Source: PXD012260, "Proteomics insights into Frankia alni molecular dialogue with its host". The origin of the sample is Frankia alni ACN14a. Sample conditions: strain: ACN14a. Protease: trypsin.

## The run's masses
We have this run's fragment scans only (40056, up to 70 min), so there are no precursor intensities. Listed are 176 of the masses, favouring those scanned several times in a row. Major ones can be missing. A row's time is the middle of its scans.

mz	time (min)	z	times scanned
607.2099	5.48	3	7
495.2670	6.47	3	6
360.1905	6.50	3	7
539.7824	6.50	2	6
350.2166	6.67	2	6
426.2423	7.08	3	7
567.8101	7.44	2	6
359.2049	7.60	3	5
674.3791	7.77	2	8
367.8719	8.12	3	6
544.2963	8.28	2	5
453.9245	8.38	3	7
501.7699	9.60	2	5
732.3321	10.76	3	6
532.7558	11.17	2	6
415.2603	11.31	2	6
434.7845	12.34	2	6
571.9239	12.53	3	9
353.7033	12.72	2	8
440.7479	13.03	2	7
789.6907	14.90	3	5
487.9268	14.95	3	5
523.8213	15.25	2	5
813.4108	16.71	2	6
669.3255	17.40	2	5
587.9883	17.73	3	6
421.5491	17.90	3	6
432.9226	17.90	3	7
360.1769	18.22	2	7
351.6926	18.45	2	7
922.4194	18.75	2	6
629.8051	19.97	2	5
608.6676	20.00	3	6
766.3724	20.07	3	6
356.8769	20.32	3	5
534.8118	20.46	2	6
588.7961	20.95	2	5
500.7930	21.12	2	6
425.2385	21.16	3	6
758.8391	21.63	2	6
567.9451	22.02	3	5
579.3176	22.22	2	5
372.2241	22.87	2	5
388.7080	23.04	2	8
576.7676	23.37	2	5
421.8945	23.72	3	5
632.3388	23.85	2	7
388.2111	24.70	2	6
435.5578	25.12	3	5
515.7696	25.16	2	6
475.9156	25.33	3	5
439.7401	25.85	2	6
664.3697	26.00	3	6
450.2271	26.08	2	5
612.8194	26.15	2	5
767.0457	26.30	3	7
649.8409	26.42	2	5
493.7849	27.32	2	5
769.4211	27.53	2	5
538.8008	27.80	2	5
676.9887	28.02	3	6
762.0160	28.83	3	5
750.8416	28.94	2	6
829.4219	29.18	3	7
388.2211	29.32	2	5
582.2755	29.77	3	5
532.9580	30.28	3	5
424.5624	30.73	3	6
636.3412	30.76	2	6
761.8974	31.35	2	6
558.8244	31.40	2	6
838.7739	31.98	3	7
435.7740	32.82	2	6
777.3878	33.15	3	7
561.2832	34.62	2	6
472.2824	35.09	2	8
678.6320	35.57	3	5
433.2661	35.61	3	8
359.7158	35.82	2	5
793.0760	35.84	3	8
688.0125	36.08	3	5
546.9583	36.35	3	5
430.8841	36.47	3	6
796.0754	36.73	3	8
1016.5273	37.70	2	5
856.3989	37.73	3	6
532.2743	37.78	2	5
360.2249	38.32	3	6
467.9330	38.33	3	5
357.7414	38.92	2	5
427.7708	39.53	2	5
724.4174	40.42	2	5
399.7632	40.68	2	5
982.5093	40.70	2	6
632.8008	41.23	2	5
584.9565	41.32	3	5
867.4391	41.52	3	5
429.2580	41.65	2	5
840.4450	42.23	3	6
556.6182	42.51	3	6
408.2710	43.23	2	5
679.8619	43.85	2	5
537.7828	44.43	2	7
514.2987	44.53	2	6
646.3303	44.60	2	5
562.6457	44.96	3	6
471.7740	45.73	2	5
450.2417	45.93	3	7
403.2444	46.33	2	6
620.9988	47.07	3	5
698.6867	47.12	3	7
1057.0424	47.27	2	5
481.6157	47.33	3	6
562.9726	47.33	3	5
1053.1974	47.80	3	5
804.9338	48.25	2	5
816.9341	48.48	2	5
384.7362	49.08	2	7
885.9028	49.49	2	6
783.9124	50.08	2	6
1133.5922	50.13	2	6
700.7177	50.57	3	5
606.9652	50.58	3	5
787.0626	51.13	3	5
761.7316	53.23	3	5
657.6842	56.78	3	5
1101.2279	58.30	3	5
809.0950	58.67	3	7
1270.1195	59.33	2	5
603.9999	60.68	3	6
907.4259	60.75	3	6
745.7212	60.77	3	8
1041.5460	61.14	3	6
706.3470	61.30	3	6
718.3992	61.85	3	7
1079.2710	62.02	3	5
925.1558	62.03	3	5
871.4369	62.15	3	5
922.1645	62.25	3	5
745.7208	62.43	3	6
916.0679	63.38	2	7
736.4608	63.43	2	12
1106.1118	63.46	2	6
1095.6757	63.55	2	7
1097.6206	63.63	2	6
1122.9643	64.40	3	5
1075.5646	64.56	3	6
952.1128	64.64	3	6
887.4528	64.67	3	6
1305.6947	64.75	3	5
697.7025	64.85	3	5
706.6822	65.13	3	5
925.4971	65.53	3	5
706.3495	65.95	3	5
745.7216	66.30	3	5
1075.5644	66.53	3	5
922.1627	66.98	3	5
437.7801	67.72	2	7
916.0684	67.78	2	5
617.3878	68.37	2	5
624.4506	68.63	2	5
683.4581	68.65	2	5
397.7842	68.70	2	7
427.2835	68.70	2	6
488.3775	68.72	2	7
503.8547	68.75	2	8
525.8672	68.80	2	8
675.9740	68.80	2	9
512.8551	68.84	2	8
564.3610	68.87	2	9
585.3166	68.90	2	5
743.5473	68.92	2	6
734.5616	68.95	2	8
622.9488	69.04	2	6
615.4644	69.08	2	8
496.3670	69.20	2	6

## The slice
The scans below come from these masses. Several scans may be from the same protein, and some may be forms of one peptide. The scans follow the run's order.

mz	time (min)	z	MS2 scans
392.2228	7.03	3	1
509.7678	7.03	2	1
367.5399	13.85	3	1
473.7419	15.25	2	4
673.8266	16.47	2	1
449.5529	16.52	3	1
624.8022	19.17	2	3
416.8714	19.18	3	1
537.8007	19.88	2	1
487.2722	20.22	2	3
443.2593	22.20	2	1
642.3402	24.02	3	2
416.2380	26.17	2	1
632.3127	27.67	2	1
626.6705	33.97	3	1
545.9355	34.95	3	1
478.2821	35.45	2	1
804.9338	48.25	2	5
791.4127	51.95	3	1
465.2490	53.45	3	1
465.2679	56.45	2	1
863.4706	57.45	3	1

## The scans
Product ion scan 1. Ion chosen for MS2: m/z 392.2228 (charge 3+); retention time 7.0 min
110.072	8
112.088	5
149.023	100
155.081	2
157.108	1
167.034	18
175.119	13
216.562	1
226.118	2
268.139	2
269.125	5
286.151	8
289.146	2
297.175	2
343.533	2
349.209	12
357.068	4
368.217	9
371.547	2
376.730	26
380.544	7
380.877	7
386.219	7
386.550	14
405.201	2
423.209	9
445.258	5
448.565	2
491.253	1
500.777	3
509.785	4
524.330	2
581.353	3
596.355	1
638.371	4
Proposed peptides:
  ERHPGGPLRR (0.90)
From: Deoxyguanosinetriphosphate triphosphohydrolase (FRAAL2024, Q0RP60)
Interpreted peaks:
175.119: y1+
376.730: y7++
445.258: y8++
297.175: y8+++
349.209: y9+++
286.151: b2+
423.209: b3+
289.146: b5++
500.777: b9++
157.108: y1-H2O+
524.330: y4-NH3+
581.353: y5-NH3+
638.371: y6-NH3+
368.217: y7-NH3++
268.139: b2-H2O+
269.125: b2-NH3+
405.201: b3-H2O+
386.219: p-H2O+++
386.550: p-NH3+++
155.081: int PG
110.072: immonium H
112.088: immonium R-NH3

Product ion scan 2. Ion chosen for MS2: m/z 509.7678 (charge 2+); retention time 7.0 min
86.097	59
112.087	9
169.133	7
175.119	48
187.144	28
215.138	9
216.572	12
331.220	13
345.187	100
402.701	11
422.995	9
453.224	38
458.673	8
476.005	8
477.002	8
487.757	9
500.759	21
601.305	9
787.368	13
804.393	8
Proposed peptides:
  LTDASAERR (0.90)
From: Deoxyguanosinetriphosphate triphosphohydrolase (FRAAL2024, Q0RP60)
Interpreted peaks:
175.119: y1+
331.220: y2+
345.187: y6++
804.393: y7+
402.701: y7++
453.224: y8++
215.138: b2+
601.305: y5-NH3+
787.368: y7-NH3+
187.144: a2+
500.759: p-H2O++
86.097: immonium L/I
112.087: immonium R-NH3

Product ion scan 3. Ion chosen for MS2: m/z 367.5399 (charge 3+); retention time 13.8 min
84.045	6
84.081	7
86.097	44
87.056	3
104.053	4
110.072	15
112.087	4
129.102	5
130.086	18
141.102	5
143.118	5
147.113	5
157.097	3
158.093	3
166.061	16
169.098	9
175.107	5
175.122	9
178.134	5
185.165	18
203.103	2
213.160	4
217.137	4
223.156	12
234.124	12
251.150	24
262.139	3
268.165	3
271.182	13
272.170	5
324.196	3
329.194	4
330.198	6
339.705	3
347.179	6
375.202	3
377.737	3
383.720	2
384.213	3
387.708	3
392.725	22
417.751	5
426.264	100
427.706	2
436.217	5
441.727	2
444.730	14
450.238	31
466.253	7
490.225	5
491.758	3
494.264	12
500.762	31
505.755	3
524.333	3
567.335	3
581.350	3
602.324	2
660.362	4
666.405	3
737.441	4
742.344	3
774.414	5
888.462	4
Proposed peptides:
  LVNNIREDK (0.99)
From: Uncharacterized protein (FRAAL6041, Q0RD09)
Interpreted peaks:
147.113: y1+
262.139: y2+
660.362: y5+
774.414: y6+
387.708: y6++
888.462: y7+
444.730: y7++
494.264: y8++
213.160: b2+
129.102: y1-H2O+
130.086: y1-NH3+
436.217: y7-NH3++
185.165: a2+
84.045: immonium E-H2O
84.081: immonium K-NH3
86.097: immonium L/I
87.056: immonium N
112.087: immonium R-NH3

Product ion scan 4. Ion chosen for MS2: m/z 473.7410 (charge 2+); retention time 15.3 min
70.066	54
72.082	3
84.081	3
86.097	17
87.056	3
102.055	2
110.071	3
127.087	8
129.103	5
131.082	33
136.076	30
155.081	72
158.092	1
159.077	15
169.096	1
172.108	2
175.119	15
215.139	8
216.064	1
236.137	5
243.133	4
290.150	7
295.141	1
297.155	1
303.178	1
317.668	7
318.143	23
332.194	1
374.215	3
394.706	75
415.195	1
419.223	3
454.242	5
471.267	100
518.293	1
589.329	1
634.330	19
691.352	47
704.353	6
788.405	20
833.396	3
Proposed peptides:
  SAPGYPAQR (0.99)
From: Uncharacterized protein (FRAAL6041, Q0RD09)
Interpreted peaks:
175.119: y1+
303.178: y2+
374.215: y3+
471.267: y4+
236.137: y4++
634.330: y5+
317.668: y5++
691.352: y6+
788.405: y7+
394.706: y7++
159.077: b2+
158.092: y1-NH3+
454.242: y4-NH3+
295.141: b4-H2O+
131.082: a2+
127.087: int PG-CO
155.081: int PG
169.096: int AP
297.155: int PAQ
318.143: int PGY
415.195: int PGYP
70.066: immonium P
136.076: immonium Y

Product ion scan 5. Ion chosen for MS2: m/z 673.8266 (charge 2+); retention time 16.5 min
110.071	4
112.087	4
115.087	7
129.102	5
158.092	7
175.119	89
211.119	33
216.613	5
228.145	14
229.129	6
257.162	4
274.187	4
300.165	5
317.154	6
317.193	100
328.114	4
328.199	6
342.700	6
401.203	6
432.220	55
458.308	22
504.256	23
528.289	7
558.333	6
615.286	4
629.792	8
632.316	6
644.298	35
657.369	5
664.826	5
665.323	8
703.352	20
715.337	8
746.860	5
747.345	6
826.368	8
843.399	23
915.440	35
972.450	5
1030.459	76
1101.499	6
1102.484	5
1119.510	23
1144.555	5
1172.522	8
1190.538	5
Proposed peptides:
  ARFEQAPDDAAR (0.99)
From: Deoxyguanosinetriphosphate triphosphohydrolase (FRAAL2024, Q0RP60)
Interpreted peaks:
175.119: y1+
317.193: y3+
432.220: y4+
644.298: y6+
715.337: y7+
843.399: y8+
972.450: y9+
1119.510: y10+
228.145: b2+
504.256: b4+
632.316: b5+
703.352: b6+
915.440: b8+
1030.459: b9+
1101.499: b10+
1172.522: b11+
158.092: y1-NH3+
229.129: y2-NH3+
300.165: y3-NH3+
826.368: y8-NH3+
1102.484: y10-NH3+
629.792: y11-NH3++
211.119: b2-NH3+
615.286: b5-NH3+
664.826: p-H2O++
328.114: int PDD
112.087: immonium R-NH3
665.323: p-H2O++ 13C

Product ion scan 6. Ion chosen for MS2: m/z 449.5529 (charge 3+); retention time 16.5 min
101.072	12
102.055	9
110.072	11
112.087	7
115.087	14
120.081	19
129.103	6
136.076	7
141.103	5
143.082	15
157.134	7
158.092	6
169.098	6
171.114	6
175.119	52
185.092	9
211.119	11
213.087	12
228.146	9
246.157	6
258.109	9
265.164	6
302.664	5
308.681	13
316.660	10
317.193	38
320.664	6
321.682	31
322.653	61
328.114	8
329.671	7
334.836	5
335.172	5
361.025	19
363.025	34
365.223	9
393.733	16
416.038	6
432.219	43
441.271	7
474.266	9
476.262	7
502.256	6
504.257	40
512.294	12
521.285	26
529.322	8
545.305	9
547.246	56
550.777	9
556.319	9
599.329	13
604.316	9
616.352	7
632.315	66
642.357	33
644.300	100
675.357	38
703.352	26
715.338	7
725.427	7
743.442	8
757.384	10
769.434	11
The same neutral mass as scan 5, in a different charge state and at about the same time. Recurring here: that scan's b4+, b5+, b6+, y1+, y3+, y4+, y6+ and y7+.
Proposed peptides:
  ARFEQAPDDAAR (0.99)
From: Deoxyguanosinetriphosphate triphosphohydrolase (FRAAL2024, Q0RP60)
Interpreted peaks:
175.119: y1+
246.157: y2+
317.193: y3+
432.219: y4+
547.246: y5+
644.300: y6+
322.653: y6++
715.338: y7+
228.146: b2+
504.257: b4+
632.315: b5+
316.660: b5++
703.352: b6+
158.092: y1-NH3+
211.119: b2-NH3+
476.262: a4+
604.316: a5+
675.357: a6+
115.087: int AA-CO
141.103: int AP-CO
143.082: int AA
169.098: int AP
185.092: int PD-CO
213.087: int PD
258.109: int EQ
328.114: int PDD
101.072: immonium Q
102.055: immonium E
112.087: immonium R-NH3
120.081: immonium F

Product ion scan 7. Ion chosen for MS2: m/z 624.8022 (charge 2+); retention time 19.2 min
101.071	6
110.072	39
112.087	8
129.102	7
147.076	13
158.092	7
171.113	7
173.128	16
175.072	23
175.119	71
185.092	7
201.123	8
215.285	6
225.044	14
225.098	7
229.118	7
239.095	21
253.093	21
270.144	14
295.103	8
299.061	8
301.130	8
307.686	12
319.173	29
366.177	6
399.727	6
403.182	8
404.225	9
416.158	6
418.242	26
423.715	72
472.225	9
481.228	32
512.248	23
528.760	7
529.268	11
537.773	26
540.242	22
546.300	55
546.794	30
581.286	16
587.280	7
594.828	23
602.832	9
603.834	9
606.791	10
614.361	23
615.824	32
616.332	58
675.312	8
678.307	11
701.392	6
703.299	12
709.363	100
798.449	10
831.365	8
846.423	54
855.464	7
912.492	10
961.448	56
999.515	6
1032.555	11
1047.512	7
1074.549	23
Proposed peptides:
  SSIDHYQVGSR (0.99)
From: Uncharacterized protein (FRAAL6041, Q0RD09)
Interpreted peaks:
175.119: y1+
319.173: y3+
418.242: y4+
546.300: y5+
709.363: y6+
846.423: y7+
423.715: y7++
961.448: y8+
481.228: y8++
537.773: y9++
581.286: y10++
175.072: b2+
403.182: b4+
540.242: b5+
703.299: b6+
831.365: b7+
158.092: y1-NH3+
472.225: y8-H2O++
528.760: y9-H2O++
270.144: b3-H2O+
147.076: a2+
512.248: a5+
675.312: a6+
173.128: int SI-CO
201.123: int SI
225.098: int DH-CO
229.118: int ID
253.093: int DH
301.130: int HY
366.177: int IDH
416.158: int DHY
101.071: immonium Q
110.072: immonium H
112.087: immonium R-NH3

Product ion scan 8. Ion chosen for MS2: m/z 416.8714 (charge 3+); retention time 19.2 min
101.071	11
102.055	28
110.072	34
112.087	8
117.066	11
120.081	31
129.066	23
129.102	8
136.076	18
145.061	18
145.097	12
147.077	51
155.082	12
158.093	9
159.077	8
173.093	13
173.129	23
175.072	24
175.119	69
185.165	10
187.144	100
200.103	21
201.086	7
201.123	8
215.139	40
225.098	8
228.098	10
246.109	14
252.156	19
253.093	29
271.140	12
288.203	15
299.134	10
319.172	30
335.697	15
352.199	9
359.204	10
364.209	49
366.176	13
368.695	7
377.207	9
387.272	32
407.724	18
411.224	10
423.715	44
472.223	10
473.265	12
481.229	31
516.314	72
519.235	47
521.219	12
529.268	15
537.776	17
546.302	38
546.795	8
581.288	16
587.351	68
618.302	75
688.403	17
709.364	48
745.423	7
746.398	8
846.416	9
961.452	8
The same neutral mass as scan 7, in a different charge state and at about the same time. Recurring here: scan 7's y5+, y6+, y7+, y7++, y8+, y8++, y9++ and y10++.
Proposed peptides:
  SSIDHYQVGSR (0.99)
From: Uncharacterized protein (FRAAL6041, Q0RD09)
Interpreted peaks:
175.119: y1+
319.172: y3+
546.302: y5+
709.364: y6+
846.416: y7+
423.715: y7++
961.452: y8+
481.229: y8++
537.776: y9++
581.288: y10++
175.072: b2+
158.093: y1-NH3+
472.223: y8-H2O++
147.077: a2+
366.176: int IDH
101.071: immonium Q
110.072: immonium H
112.087: immonium R-NH3
136.076: immonium Y
Further peaks fit a co-eluting peptide: SGTAEVLR, 2+, precursor 416.73. Ions: b2+ 145.061, b3+ 246.109, y2+ 288.203, y3+ 387.272, y4+ 516.314, y5+ 587.351, y6+ 688.403, y7+ 745.423

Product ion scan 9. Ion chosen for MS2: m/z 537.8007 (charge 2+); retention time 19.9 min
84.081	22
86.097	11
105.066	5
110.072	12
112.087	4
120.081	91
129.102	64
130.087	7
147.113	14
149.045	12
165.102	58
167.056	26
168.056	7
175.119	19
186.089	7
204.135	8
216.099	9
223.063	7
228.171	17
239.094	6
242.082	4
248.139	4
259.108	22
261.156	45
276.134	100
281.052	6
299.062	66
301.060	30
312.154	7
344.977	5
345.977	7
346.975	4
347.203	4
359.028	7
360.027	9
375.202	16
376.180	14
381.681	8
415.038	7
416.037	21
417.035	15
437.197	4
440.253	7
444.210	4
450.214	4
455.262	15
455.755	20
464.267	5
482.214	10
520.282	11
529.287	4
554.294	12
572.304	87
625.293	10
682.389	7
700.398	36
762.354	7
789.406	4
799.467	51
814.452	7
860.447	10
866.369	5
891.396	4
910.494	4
Proposed peptides:
  FQVKPVDGGK (0.99)
From: DUF2993 domain-containing protein (FRAAL1579, Q0RQE1)
Interpreted peaks:
147.113: y1+
204.135: y2+
261.156: y3+
376.180: y4+
572.304: y6+
700.398: y7+
799.467: y8+
464.267: y9++
276.134: b2+
375.202: b3+
814.452: b7+
129.102: y1-H2O+
130.087: y1-NH3+
554.294: y6-H2O+
455.262: y9-H2O++
455.755: y9-NH3++
259.108: b2-NH3+
682.389: b6-NH3+
248.139: a2+
529.287: p-NH3++
228.171: int VK
312.154: int PVD
440.253: int KPVD
84.081: immonium K-NH3
120.081: immonium F

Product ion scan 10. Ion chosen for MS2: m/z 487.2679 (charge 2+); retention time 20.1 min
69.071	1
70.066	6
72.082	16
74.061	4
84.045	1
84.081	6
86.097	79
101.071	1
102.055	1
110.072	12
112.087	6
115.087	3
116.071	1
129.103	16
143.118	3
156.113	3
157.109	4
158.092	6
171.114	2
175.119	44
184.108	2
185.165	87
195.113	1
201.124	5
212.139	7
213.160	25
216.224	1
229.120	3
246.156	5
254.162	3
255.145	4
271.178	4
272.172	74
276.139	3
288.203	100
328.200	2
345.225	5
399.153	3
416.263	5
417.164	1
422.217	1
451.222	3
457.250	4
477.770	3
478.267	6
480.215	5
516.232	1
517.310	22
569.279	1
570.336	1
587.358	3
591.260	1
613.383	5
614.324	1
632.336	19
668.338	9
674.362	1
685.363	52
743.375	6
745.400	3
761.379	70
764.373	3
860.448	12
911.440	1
Proposed peptides:
  IVEDTAVAR (0.99)
From: Uncharacterized protein (FRAAL6041, Q0RD09)
Interpreted peaks:
175.119: y1+
246.156: y2+
345.225: y3+
416.263: y4+
517.310: y5+
632.336: y6+
761.379: y7+
860.448: y8+
213.160: b2+
157.109: y1-H2O+
158.092: y1-NH3+
328.200: y3-NH3+
614.324: y6-H2O+
743.375: y7-H2O+
422.217: y8-NH3++
185.165: a2+
478.267: p-H2O++
143.118: int AV-CO
171.114: int AV
201.124: int VE-CO
229.120: int VE
417.164: int EDTA
72.082: immonium V
74.061: immonium T
84.045: immonium E-H2O
86.097: immonium L/I
102.055: immonium E
112.087: immonium R-NH3

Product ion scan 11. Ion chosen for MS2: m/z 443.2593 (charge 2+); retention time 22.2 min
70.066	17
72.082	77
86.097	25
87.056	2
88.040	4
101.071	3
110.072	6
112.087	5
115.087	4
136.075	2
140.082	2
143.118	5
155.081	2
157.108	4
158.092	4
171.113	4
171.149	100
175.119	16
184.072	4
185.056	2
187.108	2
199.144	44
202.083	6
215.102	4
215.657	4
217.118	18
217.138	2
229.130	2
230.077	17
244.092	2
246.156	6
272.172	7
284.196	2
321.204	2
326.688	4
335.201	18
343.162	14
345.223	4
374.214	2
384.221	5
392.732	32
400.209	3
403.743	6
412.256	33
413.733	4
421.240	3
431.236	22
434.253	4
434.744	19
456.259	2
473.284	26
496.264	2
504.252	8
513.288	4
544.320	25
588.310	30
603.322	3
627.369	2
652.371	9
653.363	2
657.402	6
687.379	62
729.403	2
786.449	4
Proposed peptides:
  VVVDQVAR (0.99)
From: Deoxyguanosinetriphosphate triphosphohydrolase (FRAAL2024, Q0RP60)
Interpreted peaks:
175.119: y1+
246.156: y2+
345.223: y3+
473.284: y4+
588.310: y5+
687.379: y6+
786.449: y7+
199.144: b2+
157.108: y1-H2O+
158.092: y1-NH3+
229.130: y2-NH3+
456.259: y4-NH3+
171.149: a2+
434.253: p-H2O++
434.744: p-NH3++
143.118: int VA-CO
171.113: int VA
187.108: int VD-CO
215.102: int VD
244.092: int DQ
343.162: int VDQ
72.082: immonium V
88.040: immonium D
101.071: immonium Q
112.087: immonium R-NH3

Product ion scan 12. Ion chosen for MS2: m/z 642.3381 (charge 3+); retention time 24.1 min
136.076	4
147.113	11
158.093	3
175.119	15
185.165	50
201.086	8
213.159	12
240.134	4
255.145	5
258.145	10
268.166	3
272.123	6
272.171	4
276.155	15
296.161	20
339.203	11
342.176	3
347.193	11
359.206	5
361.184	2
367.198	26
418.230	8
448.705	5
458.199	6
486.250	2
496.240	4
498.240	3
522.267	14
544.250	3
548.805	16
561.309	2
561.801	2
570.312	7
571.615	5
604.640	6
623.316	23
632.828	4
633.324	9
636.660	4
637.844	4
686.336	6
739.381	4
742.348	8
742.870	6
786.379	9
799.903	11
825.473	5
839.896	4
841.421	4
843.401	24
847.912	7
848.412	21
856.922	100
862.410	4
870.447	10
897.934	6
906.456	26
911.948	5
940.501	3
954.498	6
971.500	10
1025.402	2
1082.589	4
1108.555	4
Relative to scan 3, the neutral mass is about 824.39 Da heavier. Recurring here: scan 3's b2+. Moved by the same mass, divided by the ion's charge: scan 3's y1+ to 971.500 (y8+ here), y6++ to 799.903 (y13++ here), y7++ to 856.922 (y14++ here), y8++ to 906.456 (y15++ here).
Proposed peptides:
  LVNNIREDKGYTYSPR (0.90)
From: Uncharacterized protein (FRAAL6041, Q0RD09)
Interpreted peaks:
175.119: y1+
272.171: y2+
359.206: y3+
522.267: y4+
623.316: y5+
786.379: y6+
843.401: y7+
971.500: y8+
486.250: y8++
686.336: y11++
799.903: y13++
856.922: y14++
571.615: y14+++
906.456: y15++
604.640: y15+++
213.159: b2+
954.498: b8+
1082.589: b9+
570.312: b10++
158.093: y1-NH3+
255.145: y2-NH3+
342.176: y3-NH3+
847.912: y14-H2O++
848.412: y14-NH3++
897.934: y15-NH3++
561.309: b10-H2O++
561.801: b10-NH3++
185.165: a2+
636.660: p-NH3+++
136.076: immonium Y

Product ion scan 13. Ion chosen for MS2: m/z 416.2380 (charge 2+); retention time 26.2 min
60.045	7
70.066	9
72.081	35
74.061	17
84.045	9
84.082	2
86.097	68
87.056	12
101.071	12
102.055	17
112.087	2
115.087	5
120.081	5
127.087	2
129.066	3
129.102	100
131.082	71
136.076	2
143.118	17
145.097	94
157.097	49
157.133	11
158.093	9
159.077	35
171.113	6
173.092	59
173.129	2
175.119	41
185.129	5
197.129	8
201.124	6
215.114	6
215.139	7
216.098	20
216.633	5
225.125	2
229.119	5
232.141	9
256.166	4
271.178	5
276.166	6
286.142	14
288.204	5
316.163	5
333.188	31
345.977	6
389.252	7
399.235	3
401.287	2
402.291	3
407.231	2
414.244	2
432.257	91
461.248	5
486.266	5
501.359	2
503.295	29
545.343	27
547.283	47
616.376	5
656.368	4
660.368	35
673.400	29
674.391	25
Proposed peptides:
  SAGLNLTR (0.95)
From: Deoxyguanosinetriphosphate triphosphohydrolase (FRAAL2024, Q0RP60)
Interpreted peaks:
175.119: y1+
276.166: y2+
389.252: y3+
503.295: y4+
616.376: y5+
673.400: y6+
159.077: b2+
216.098: b3+
158.093: y1-NH3+
486.266: y4-NH3+
656.368: y6-NH3+
60.045: a1+
131.082: a2+
407.231: p-H2O++
74.061: immonium T
86.097: immonium L/I
87.056: immonium N
112.087: immonium R-NH3

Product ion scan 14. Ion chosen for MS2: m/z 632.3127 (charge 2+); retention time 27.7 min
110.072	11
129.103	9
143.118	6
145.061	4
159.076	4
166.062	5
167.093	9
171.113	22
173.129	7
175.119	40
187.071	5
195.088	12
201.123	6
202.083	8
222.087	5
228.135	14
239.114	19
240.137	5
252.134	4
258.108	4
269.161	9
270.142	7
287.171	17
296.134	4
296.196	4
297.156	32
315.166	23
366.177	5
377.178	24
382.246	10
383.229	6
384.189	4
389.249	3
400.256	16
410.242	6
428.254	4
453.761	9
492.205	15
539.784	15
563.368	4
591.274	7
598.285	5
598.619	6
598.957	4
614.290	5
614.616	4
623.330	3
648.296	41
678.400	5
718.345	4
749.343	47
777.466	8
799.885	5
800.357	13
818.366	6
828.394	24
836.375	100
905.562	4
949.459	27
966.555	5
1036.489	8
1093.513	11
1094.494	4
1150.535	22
Proposed peptides:
  LGGSLSTGVDSDR (0.99)
From: Uncharacterized protein (FRAAL6041, Q0RD09)
Interpreted peaks:
175.119: y1+
377.178: y3+
492.205: y4+
591.274: y5+
648.296: y6+
749.343: y7+
836.375: y8+
949.459: y9+
1036.489: y10+
1093.513: y11+
1150.535: y12+
171.113: b2+
228.135: b3+
315.166: b4+
428.254: b5+
818.366: y8-H2O+
297.156: b4-H2O+
410.242: b5-H2O+
143.118: a2+
287.171: a4+
400.256: a5+
145.061: int GS
159.076: int TG
173.129: int SL-CO
201.123: int SL
202.083: int GGS

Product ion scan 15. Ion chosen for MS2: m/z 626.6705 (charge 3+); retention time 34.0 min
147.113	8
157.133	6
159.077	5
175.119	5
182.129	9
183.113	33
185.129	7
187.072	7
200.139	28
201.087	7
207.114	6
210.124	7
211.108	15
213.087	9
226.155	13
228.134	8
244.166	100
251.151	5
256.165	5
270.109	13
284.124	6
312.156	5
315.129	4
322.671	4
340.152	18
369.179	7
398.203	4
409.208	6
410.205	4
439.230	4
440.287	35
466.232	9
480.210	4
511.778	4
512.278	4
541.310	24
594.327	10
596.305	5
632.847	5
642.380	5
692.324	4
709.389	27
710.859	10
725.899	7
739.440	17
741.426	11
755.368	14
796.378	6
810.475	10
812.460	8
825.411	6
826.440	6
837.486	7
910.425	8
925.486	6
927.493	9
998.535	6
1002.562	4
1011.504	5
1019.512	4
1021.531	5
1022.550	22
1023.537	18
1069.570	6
Proposed peptides:
  QVEASVAENLKPGDPVPK (0.90)
From: DUF2993 domain-containing protein (FRAAL1579, Q0RQE1)
Interpreted peaks:
147.113: y1+
244.166: y2+
440.287: y4+
709.389: y7+
837.486: y8+
632.847: y12++
725.899: y14++
228.134: b2+
226.155: y2-H2O+
594.327: y6-H2O+
210.124: b2-H2O+
211.108: b2-NH3+
340.152: b3-NH3+
410.205: b4-H2O+
596.305: b6-H2O+
796.378: b8-H2O+
910.425: b9-H2O+
710.859: b14-H2O++
200.139: a2+
159.077: int AS
201.087: int EA
213.087: int DP
270.109: int PGD
312.156: int DPV
315.129: int AEN
369.179: int GDPV
398.203: int KPGD
409.208: int DPVP
466.232: int PGDPV
Further peaks fit a co-eluting peptide: ALAADASLPPATR, 2+, precursor 627.35. Ions: y1+ 175.119, b2+ 185.129, b3+ 256.165, y5+ 541.310, y7+ 741.426, y8+ 812.460, y9+ 927.493, y11+ 1069.570

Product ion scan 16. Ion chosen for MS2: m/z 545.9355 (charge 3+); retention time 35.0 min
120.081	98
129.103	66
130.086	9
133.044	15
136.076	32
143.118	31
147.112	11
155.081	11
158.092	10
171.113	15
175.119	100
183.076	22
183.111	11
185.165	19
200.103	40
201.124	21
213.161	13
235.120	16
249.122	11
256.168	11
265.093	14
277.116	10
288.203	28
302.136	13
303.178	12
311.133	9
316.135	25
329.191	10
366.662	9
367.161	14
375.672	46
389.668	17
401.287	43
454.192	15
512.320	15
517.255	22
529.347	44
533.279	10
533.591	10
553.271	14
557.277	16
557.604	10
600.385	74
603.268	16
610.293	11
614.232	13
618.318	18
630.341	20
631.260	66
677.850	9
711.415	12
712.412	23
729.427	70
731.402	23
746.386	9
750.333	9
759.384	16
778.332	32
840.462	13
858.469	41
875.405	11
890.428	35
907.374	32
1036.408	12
Proposed peptides:
  C(+57.02)GRQEFEEAQLLR (0.99)
From: Uncharacterized protein (FRAAL3289, Q0RKM4)
Interpreted peaks:
175.119: y1+
288.203: y2+
401.287: y3+
529.347: y4+
600.385: y5+
729.427: y6+
858.469: y7+
631.260: b5+
316.135: b5++
778.332: b6+
389.668: b6++
907.374: b7+
454.192: b7++
1036.408: b8+
158.092: y1-NH3+
512.320: y4-NH3+
711.415: y6-H2O+
840.462: y7-H2O+
614.232: b5-NH3+
133.044: a1+
603.268: a5+
750.333: a6+
200.103: int AQ
249.122: int EF-CO
277.116: int EF
120.081: immonium F

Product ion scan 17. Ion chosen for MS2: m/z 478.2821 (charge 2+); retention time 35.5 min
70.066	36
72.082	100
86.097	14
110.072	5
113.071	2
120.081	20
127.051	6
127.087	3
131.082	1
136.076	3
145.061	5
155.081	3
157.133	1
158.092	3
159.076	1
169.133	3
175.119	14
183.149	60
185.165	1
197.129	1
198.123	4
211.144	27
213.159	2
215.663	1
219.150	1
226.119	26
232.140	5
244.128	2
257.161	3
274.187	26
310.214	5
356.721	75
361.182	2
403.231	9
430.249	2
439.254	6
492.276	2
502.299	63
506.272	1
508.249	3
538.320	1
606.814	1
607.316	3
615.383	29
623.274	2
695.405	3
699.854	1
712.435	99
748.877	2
Proposed peptides:
  GSVPIVEVR (0.99)
From: Uncharacterized protein (FRAAL6041, Q0RD09)
Interpreted peaks:
175.119: y1+
274.187: y2+
403.231: y3+
502.299: y4+
615.383: y5+
712.435: y6+
356.721: y6++
145.061: b2+
244.128: b3+
158.092: y1-NH3+
257.161: y2-NH3+
695.405: y6-NH3+
127.051: b2-H2O+
226.119: b3-H2O+
169.133: int VP-CO
183.149: int PI-CO
185.165: int IV-CO
197.129: int VP
211.144: int PI
213.159: int IV
310.214: int VPI
439.254: int PIVE
538.320: int PIVEV
70.066: immonium P
72.082: immonium V
86.097: immonium L/I

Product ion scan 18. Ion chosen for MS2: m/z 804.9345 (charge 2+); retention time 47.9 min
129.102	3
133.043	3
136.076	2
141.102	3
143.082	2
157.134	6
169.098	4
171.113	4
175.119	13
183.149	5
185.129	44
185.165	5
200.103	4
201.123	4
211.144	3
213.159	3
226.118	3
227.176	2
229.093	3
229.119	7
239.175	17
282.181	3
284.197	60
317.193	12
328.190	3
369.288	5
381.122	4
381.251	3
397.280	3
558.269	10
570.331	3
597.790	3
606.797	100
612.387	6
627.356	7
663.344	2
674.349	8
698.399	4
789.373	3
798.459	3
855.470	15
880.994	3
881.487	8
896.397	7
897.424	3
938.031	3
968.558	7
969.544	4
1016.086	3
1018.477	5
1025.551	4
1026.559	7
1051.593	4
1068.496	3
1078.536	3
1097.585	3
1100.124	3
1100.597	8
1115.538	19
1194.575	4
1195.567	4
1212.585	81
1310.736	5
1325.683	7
Proposed peptides:
  LAVLPPTQDELDAAR (0.99)
From: Uncharacterized protein (FRAAL6041, Q0RD09)
Interpreted peaks:
175.119: y1+
317.193: y3+
674.349: y6+
789.373: y7+
1018.477: y9+
1115.538: y10+
558.269: y10++
1212.585: y11+
606.797: y11++
663.344: y12++
185.129: b2+
284.197: b3+
397.280: b4+
1194.575: y11-H2O+
1195.567: y11-NH3+
597.790: y11-H2O++
157.134: a2+
369.288: a4+
143.082: int AA
171.113: int AV
183.149: int LP-CO
185.165: int VL-CO
201.123: int LD-CO
211.144: int LP
213.159: int VL
229.119: int LD
381.251: int AVLP

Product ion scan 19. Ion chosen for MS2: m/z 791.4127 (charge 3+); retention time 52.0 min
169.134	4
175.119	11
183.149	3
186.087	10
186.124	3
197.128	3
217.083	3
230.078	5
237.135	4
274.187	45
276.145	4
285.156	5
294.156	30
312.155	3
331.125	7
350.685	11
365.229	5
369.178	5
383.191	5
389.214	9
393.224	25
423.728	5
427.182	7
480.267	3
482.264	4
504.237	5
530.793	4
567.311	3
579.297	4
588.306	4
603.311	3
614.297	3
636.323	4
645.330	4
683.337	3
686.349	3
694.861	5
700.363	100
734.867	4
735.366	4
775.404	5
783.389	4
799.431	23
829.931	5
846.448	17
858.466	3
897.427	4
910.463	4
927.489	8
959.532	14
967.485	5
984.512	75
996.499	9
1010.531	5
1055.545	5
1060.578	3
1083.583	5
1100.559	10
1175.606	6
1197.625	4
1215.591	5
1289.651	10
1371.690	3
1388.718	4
Proposed peptides:
  GVHVPLGDALTDNVGQVPVDDVR (0.99)
From: DUF2993 domain-containing protein (FRAAL1579, Q0RQE1)
Interpreted peaks:
175.119: y1+
274.187: y2+
389.214: y3+
504.237: y4+
603.311: y5+
700.363: y6+
350.685: y6++
799.431: y7+
927.489: y8+
984.512: y9+
1083.583: y10+
1197.625: y11+
294.156: b3+
393.224: b4+
775.404: b8+
846.448: b9+
423.728: b9++
959.532: b10+
480.267: b10++
1060.578: b11+
530.793: b11++
1175.606: b12+
588.306: b12++
1289.651: b13+
645.330: b13++
1388.718: b14+
694.861: b14++
683.337: y6-NH3+
910.463: y8-NH3+
967.485: y9-NH3+
276.145: b3-H2O+
579.297: b12-H2O++
636.323: b13-H2O++
1371.690: b14-NH3+
686.349: b14-NH3++
365.229: a4+
169.134: int VP-CO
186.087: int GQ
197.128: int VP
217.083: int TD
230.078: int DN
237.135: int VH
285.156: int VGQ
312.155: int PVD
331.125: int TDN
383.191: int PLGD
427.182: int PVDD
567.311: int PLGDAL

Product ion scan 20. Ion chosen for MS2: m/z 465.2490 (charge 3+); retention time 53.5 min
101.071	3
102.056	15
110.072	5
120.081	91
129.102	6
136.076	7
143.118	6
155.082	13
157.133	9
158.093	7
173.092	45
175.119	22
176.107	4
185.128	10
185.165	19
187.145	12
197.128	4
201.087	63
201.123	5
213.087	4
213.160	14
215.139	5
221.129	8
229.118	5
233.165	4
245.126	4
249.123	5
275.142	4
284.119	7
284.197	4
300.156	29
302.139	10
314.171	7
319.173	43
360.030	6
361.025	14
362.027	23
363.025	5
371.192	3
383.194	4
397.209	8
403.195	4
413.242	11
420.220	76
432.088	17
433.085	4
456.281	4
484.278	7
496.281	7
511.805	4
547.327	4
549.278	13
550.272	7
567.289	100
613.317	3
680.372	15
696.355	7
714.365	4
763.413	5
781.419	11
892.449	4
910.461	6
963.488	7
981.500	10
Proposed peptides:
  AEVLAETLFTGSR (0.99)
From: Uncharacterized protein (FRAAL6041, Q0RD09)
Interpreted peaks:
175.119: y1+
319.173: y3+
420.220: y4+
567.289: y5+
680.372: y6+
781.419: y7+
910.461: y8+
981.500: y9+
201.087: b2+
300.156: b3+
413.242: b4+
484.278: b5+
613.317: b6+
714.365: b7+
158.093: y1-NH3+
245.126: y2-NH3+
403.195: y4-NH3+
549.278: y5-H2O+
275.142: y5-H2O++
763.413: y7-H2O+
892.449: y8-H2O+
963.488: y9-H2O+
696.355: b7-H2O+
173.092: a2+
456.281: a5+
157.133: int LA-CO
185.128: int LA
185.165: int VL-CO
187.145: int TL-CO
197.128: int TL-H2O
201.123: int EV-CO
213.160: int VL
215.139: int TL
221.129: int FT-CO
229.118: int EV
249.123: int FT
284.197: int VLA
314.171: int LAE
102.056: immonium E
120.081: immonium F

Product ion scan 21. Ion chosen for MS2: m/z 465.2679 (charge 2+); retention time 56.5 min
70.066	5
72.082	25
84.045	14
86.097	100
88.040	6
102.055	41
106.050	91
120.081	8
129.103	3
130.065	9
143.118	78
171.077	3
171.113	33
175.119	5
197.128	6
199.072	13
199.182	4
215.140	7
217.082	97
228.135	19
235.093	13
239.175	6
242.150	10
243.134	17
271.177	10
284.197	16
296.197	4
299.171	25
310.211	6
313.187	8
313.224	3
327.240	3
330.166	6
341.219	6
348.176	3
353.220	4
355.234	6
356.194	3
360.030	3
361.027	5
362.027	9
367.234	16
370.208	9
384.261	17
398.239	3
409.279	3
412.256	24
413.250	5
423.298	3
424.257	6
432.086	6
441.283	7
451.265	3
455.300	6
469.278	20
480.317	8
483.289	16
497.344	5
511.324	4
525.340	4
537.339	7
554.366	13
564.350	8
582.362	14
Proposed peptides:
  AVGALGLIES (0.99)
From: Uncharacterized protein (FRAAL6041, Q0RD09)
Interpreted peaks:
106.050: y1+
235.093: y2+
348.176: y3+
171.113: b2+
228.135: b3+
299.171: b4+
412.256: b5+
469.278: b6+
582.362: b7+
88.040: y1-H2O+
217.082: y2-H2O+
330.166: y3-H2O+
451.265: b6-H2O+
564.350: b7-H2O+
143.118: a2+
271.177: a4+
384.261: a5+
441.283: a6+
554.366: a7+
215.140: int IE-CO
242.150: int GAL
243.134: int IE
284.197: int LGL
341.219: int VGAL
355.234: int ALGL
72.082: immonium V
84.045: immonium E-H2O
86.097: immonium L/I
102.055: immonium E

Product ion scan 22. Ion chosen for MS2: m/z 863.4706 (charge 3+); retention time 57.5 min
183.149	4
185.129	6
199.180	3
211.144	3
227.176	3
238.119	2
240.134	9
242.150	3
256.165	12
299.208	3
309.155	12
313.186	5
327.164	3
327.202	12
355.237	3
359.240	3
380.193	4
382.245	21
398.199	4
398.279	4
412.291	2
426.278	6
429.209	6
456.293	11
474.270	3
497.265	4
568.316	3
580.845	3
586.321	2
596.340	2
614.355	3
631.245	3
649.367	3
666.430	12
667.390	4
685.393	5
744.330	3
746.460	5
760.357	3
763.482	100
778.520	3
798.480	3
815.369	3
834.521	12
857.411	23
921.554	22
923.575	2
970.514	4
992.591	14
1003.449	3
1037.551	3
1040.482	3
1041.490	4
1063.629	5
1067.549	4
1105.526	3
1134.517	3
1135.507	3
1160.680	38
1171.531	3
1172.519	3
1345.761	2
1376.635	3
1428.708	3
Proposed peptides:
  ALAAVSTALGDWSGQPAASAPPLPALR (0.90)
From: Uncharacterized protein (FRAAL6041, Q0RD09)
Interpreted peaks:
359.240: y3+
456.293: y4+
666.430: y6+
763.482: y7+
382.245: y7++
834.521: y8+
921.554: y9+
992.591: y10+
1063.629: y11+
1160.680: y12+
580.845: y12++
1345.761: y14+
185.129: b2+
256.165: b3+
327.202: b4+
426.278: b5+
614.355: b7+
685.393: b8+
798.480: b9+
970.514: b11+
1428.708: b15+
746.460: y7-NH3+
596.340: b7-H2O+
299.208: a4+
398.279: a5+
183.149: int PL-CO
211.144: int PL
240.134: int PAA
242.150: int AAV
327.164: int PAAS
355.237: int LAAV

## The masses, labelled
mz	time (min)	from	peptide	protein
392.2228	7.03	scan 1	ERHPGGPLRR	Deoxyguanosinetriphosphate triphosphohydrolase (Q0RP60)
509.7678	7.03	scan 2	LTDASAERR	Deoxyguanosinetriphosphate triphosphohydrolase (Q0RP60)
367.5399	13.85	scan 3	LVNNIREDK	Uncharacterized protein (Q0RD09)
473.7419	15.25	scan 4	SAPGYPAQR	Uncharacterized protein (Q0RD09)
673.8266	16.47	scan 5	ARFEQAPDDAAR	Deoxyguanosinetriphosphate triphosphohydrolase (Q0RP60)
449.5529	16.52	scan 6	ARFEQAPDDAAR	Deoxyguanosinetriphosphate triphosphohydrolase (Q0RP60)
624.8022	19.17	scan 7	SSIDHYQVGSR	Uncharacterized protein (Q0RD09)
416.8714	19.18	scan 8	SSIDHYQVGSR	Uncharacterized protein (Q0RD09)
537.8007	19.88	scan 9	FQVKPVDGGK	DUF2993 domain-containing protein (Q0RQE1)
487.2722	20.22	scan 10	IVEDTAVAR	Uncharacterized protein (Q0RD09)
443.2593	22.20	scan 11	VVVDQVAR	Deoxyguanosinetriphosphate triphosphohydrolase (Q0RP60)
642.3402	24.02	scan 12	LVNNIREDKGYTYSPR	Uncharacterized protein (Q0RD09)
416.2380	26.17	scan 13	SAGLNLTR	Deoxyguanosinetriphosphate triphosphohydrolase (Q0RP60)
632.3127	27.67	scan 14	LGGSLSTGVDSDR	Uncharacterized protein (Q0RD09)
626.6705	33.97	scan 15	QVEASVAENLKPGDPVPK	DUF2993 domain-containing protein (Q0RQE1)
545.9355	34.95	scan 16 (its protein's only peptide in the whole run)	C(+57.02)GRQEFEEAQLLR	Uncharacterized protein (Q0RKM4) (rests on one peptide)
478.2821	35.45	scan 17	GSVPIVEVR	Uncharacterized protein (Q0RD09)
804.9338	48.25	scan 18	LAVLPPTQDELDAAR	Uncharacterized protein (Q0RD09)
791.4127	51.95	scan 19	GVHVPLGDALTDNVGQVPVDDVR	DUF2993 domain-containing protein (Q0RQE1)
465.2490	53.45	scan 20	AEVLAETLFTGSR	Uncharacterized protein (Q0RD09)
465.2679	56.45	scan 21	AVGALGLIES	Uncharacterized protein (Q0RD09)
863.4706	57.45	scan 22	ALAAVSTALGDWSGQPAASAPPLPALR	Uncharacterized protein (Q0RD09)

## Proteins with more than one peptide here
- Scans 1, 2, 5, 6, 11 and 13: 5 peptides of Deoxyguanosinetriphosphate triphosphohydrolase (FRAAL2024, Q0RP60). These scans cover residues 72-79, 232-241, 305-316 and 319-335 of its 348 residues.
- Scans 3, 4, 7, 8, 10, 12, 14, 17, 18, 20, 21 and 22: 11 peptides of Uncharacterized protein (FRAAL6041, Q0RD09). These scans cover residues 33-41, 57-69, 83-95, 135-143, 208-234, 261-269, 283-309, 335-349 and 425-434 of its 434 residues.
- Scans 9, 15 and 19: 3 peptides of DUF2993 domain-containing protein (FRAAL1579, Q0RQE1). These scans cover residues 68-85, 131-153 and 174-183 of its 277 residues.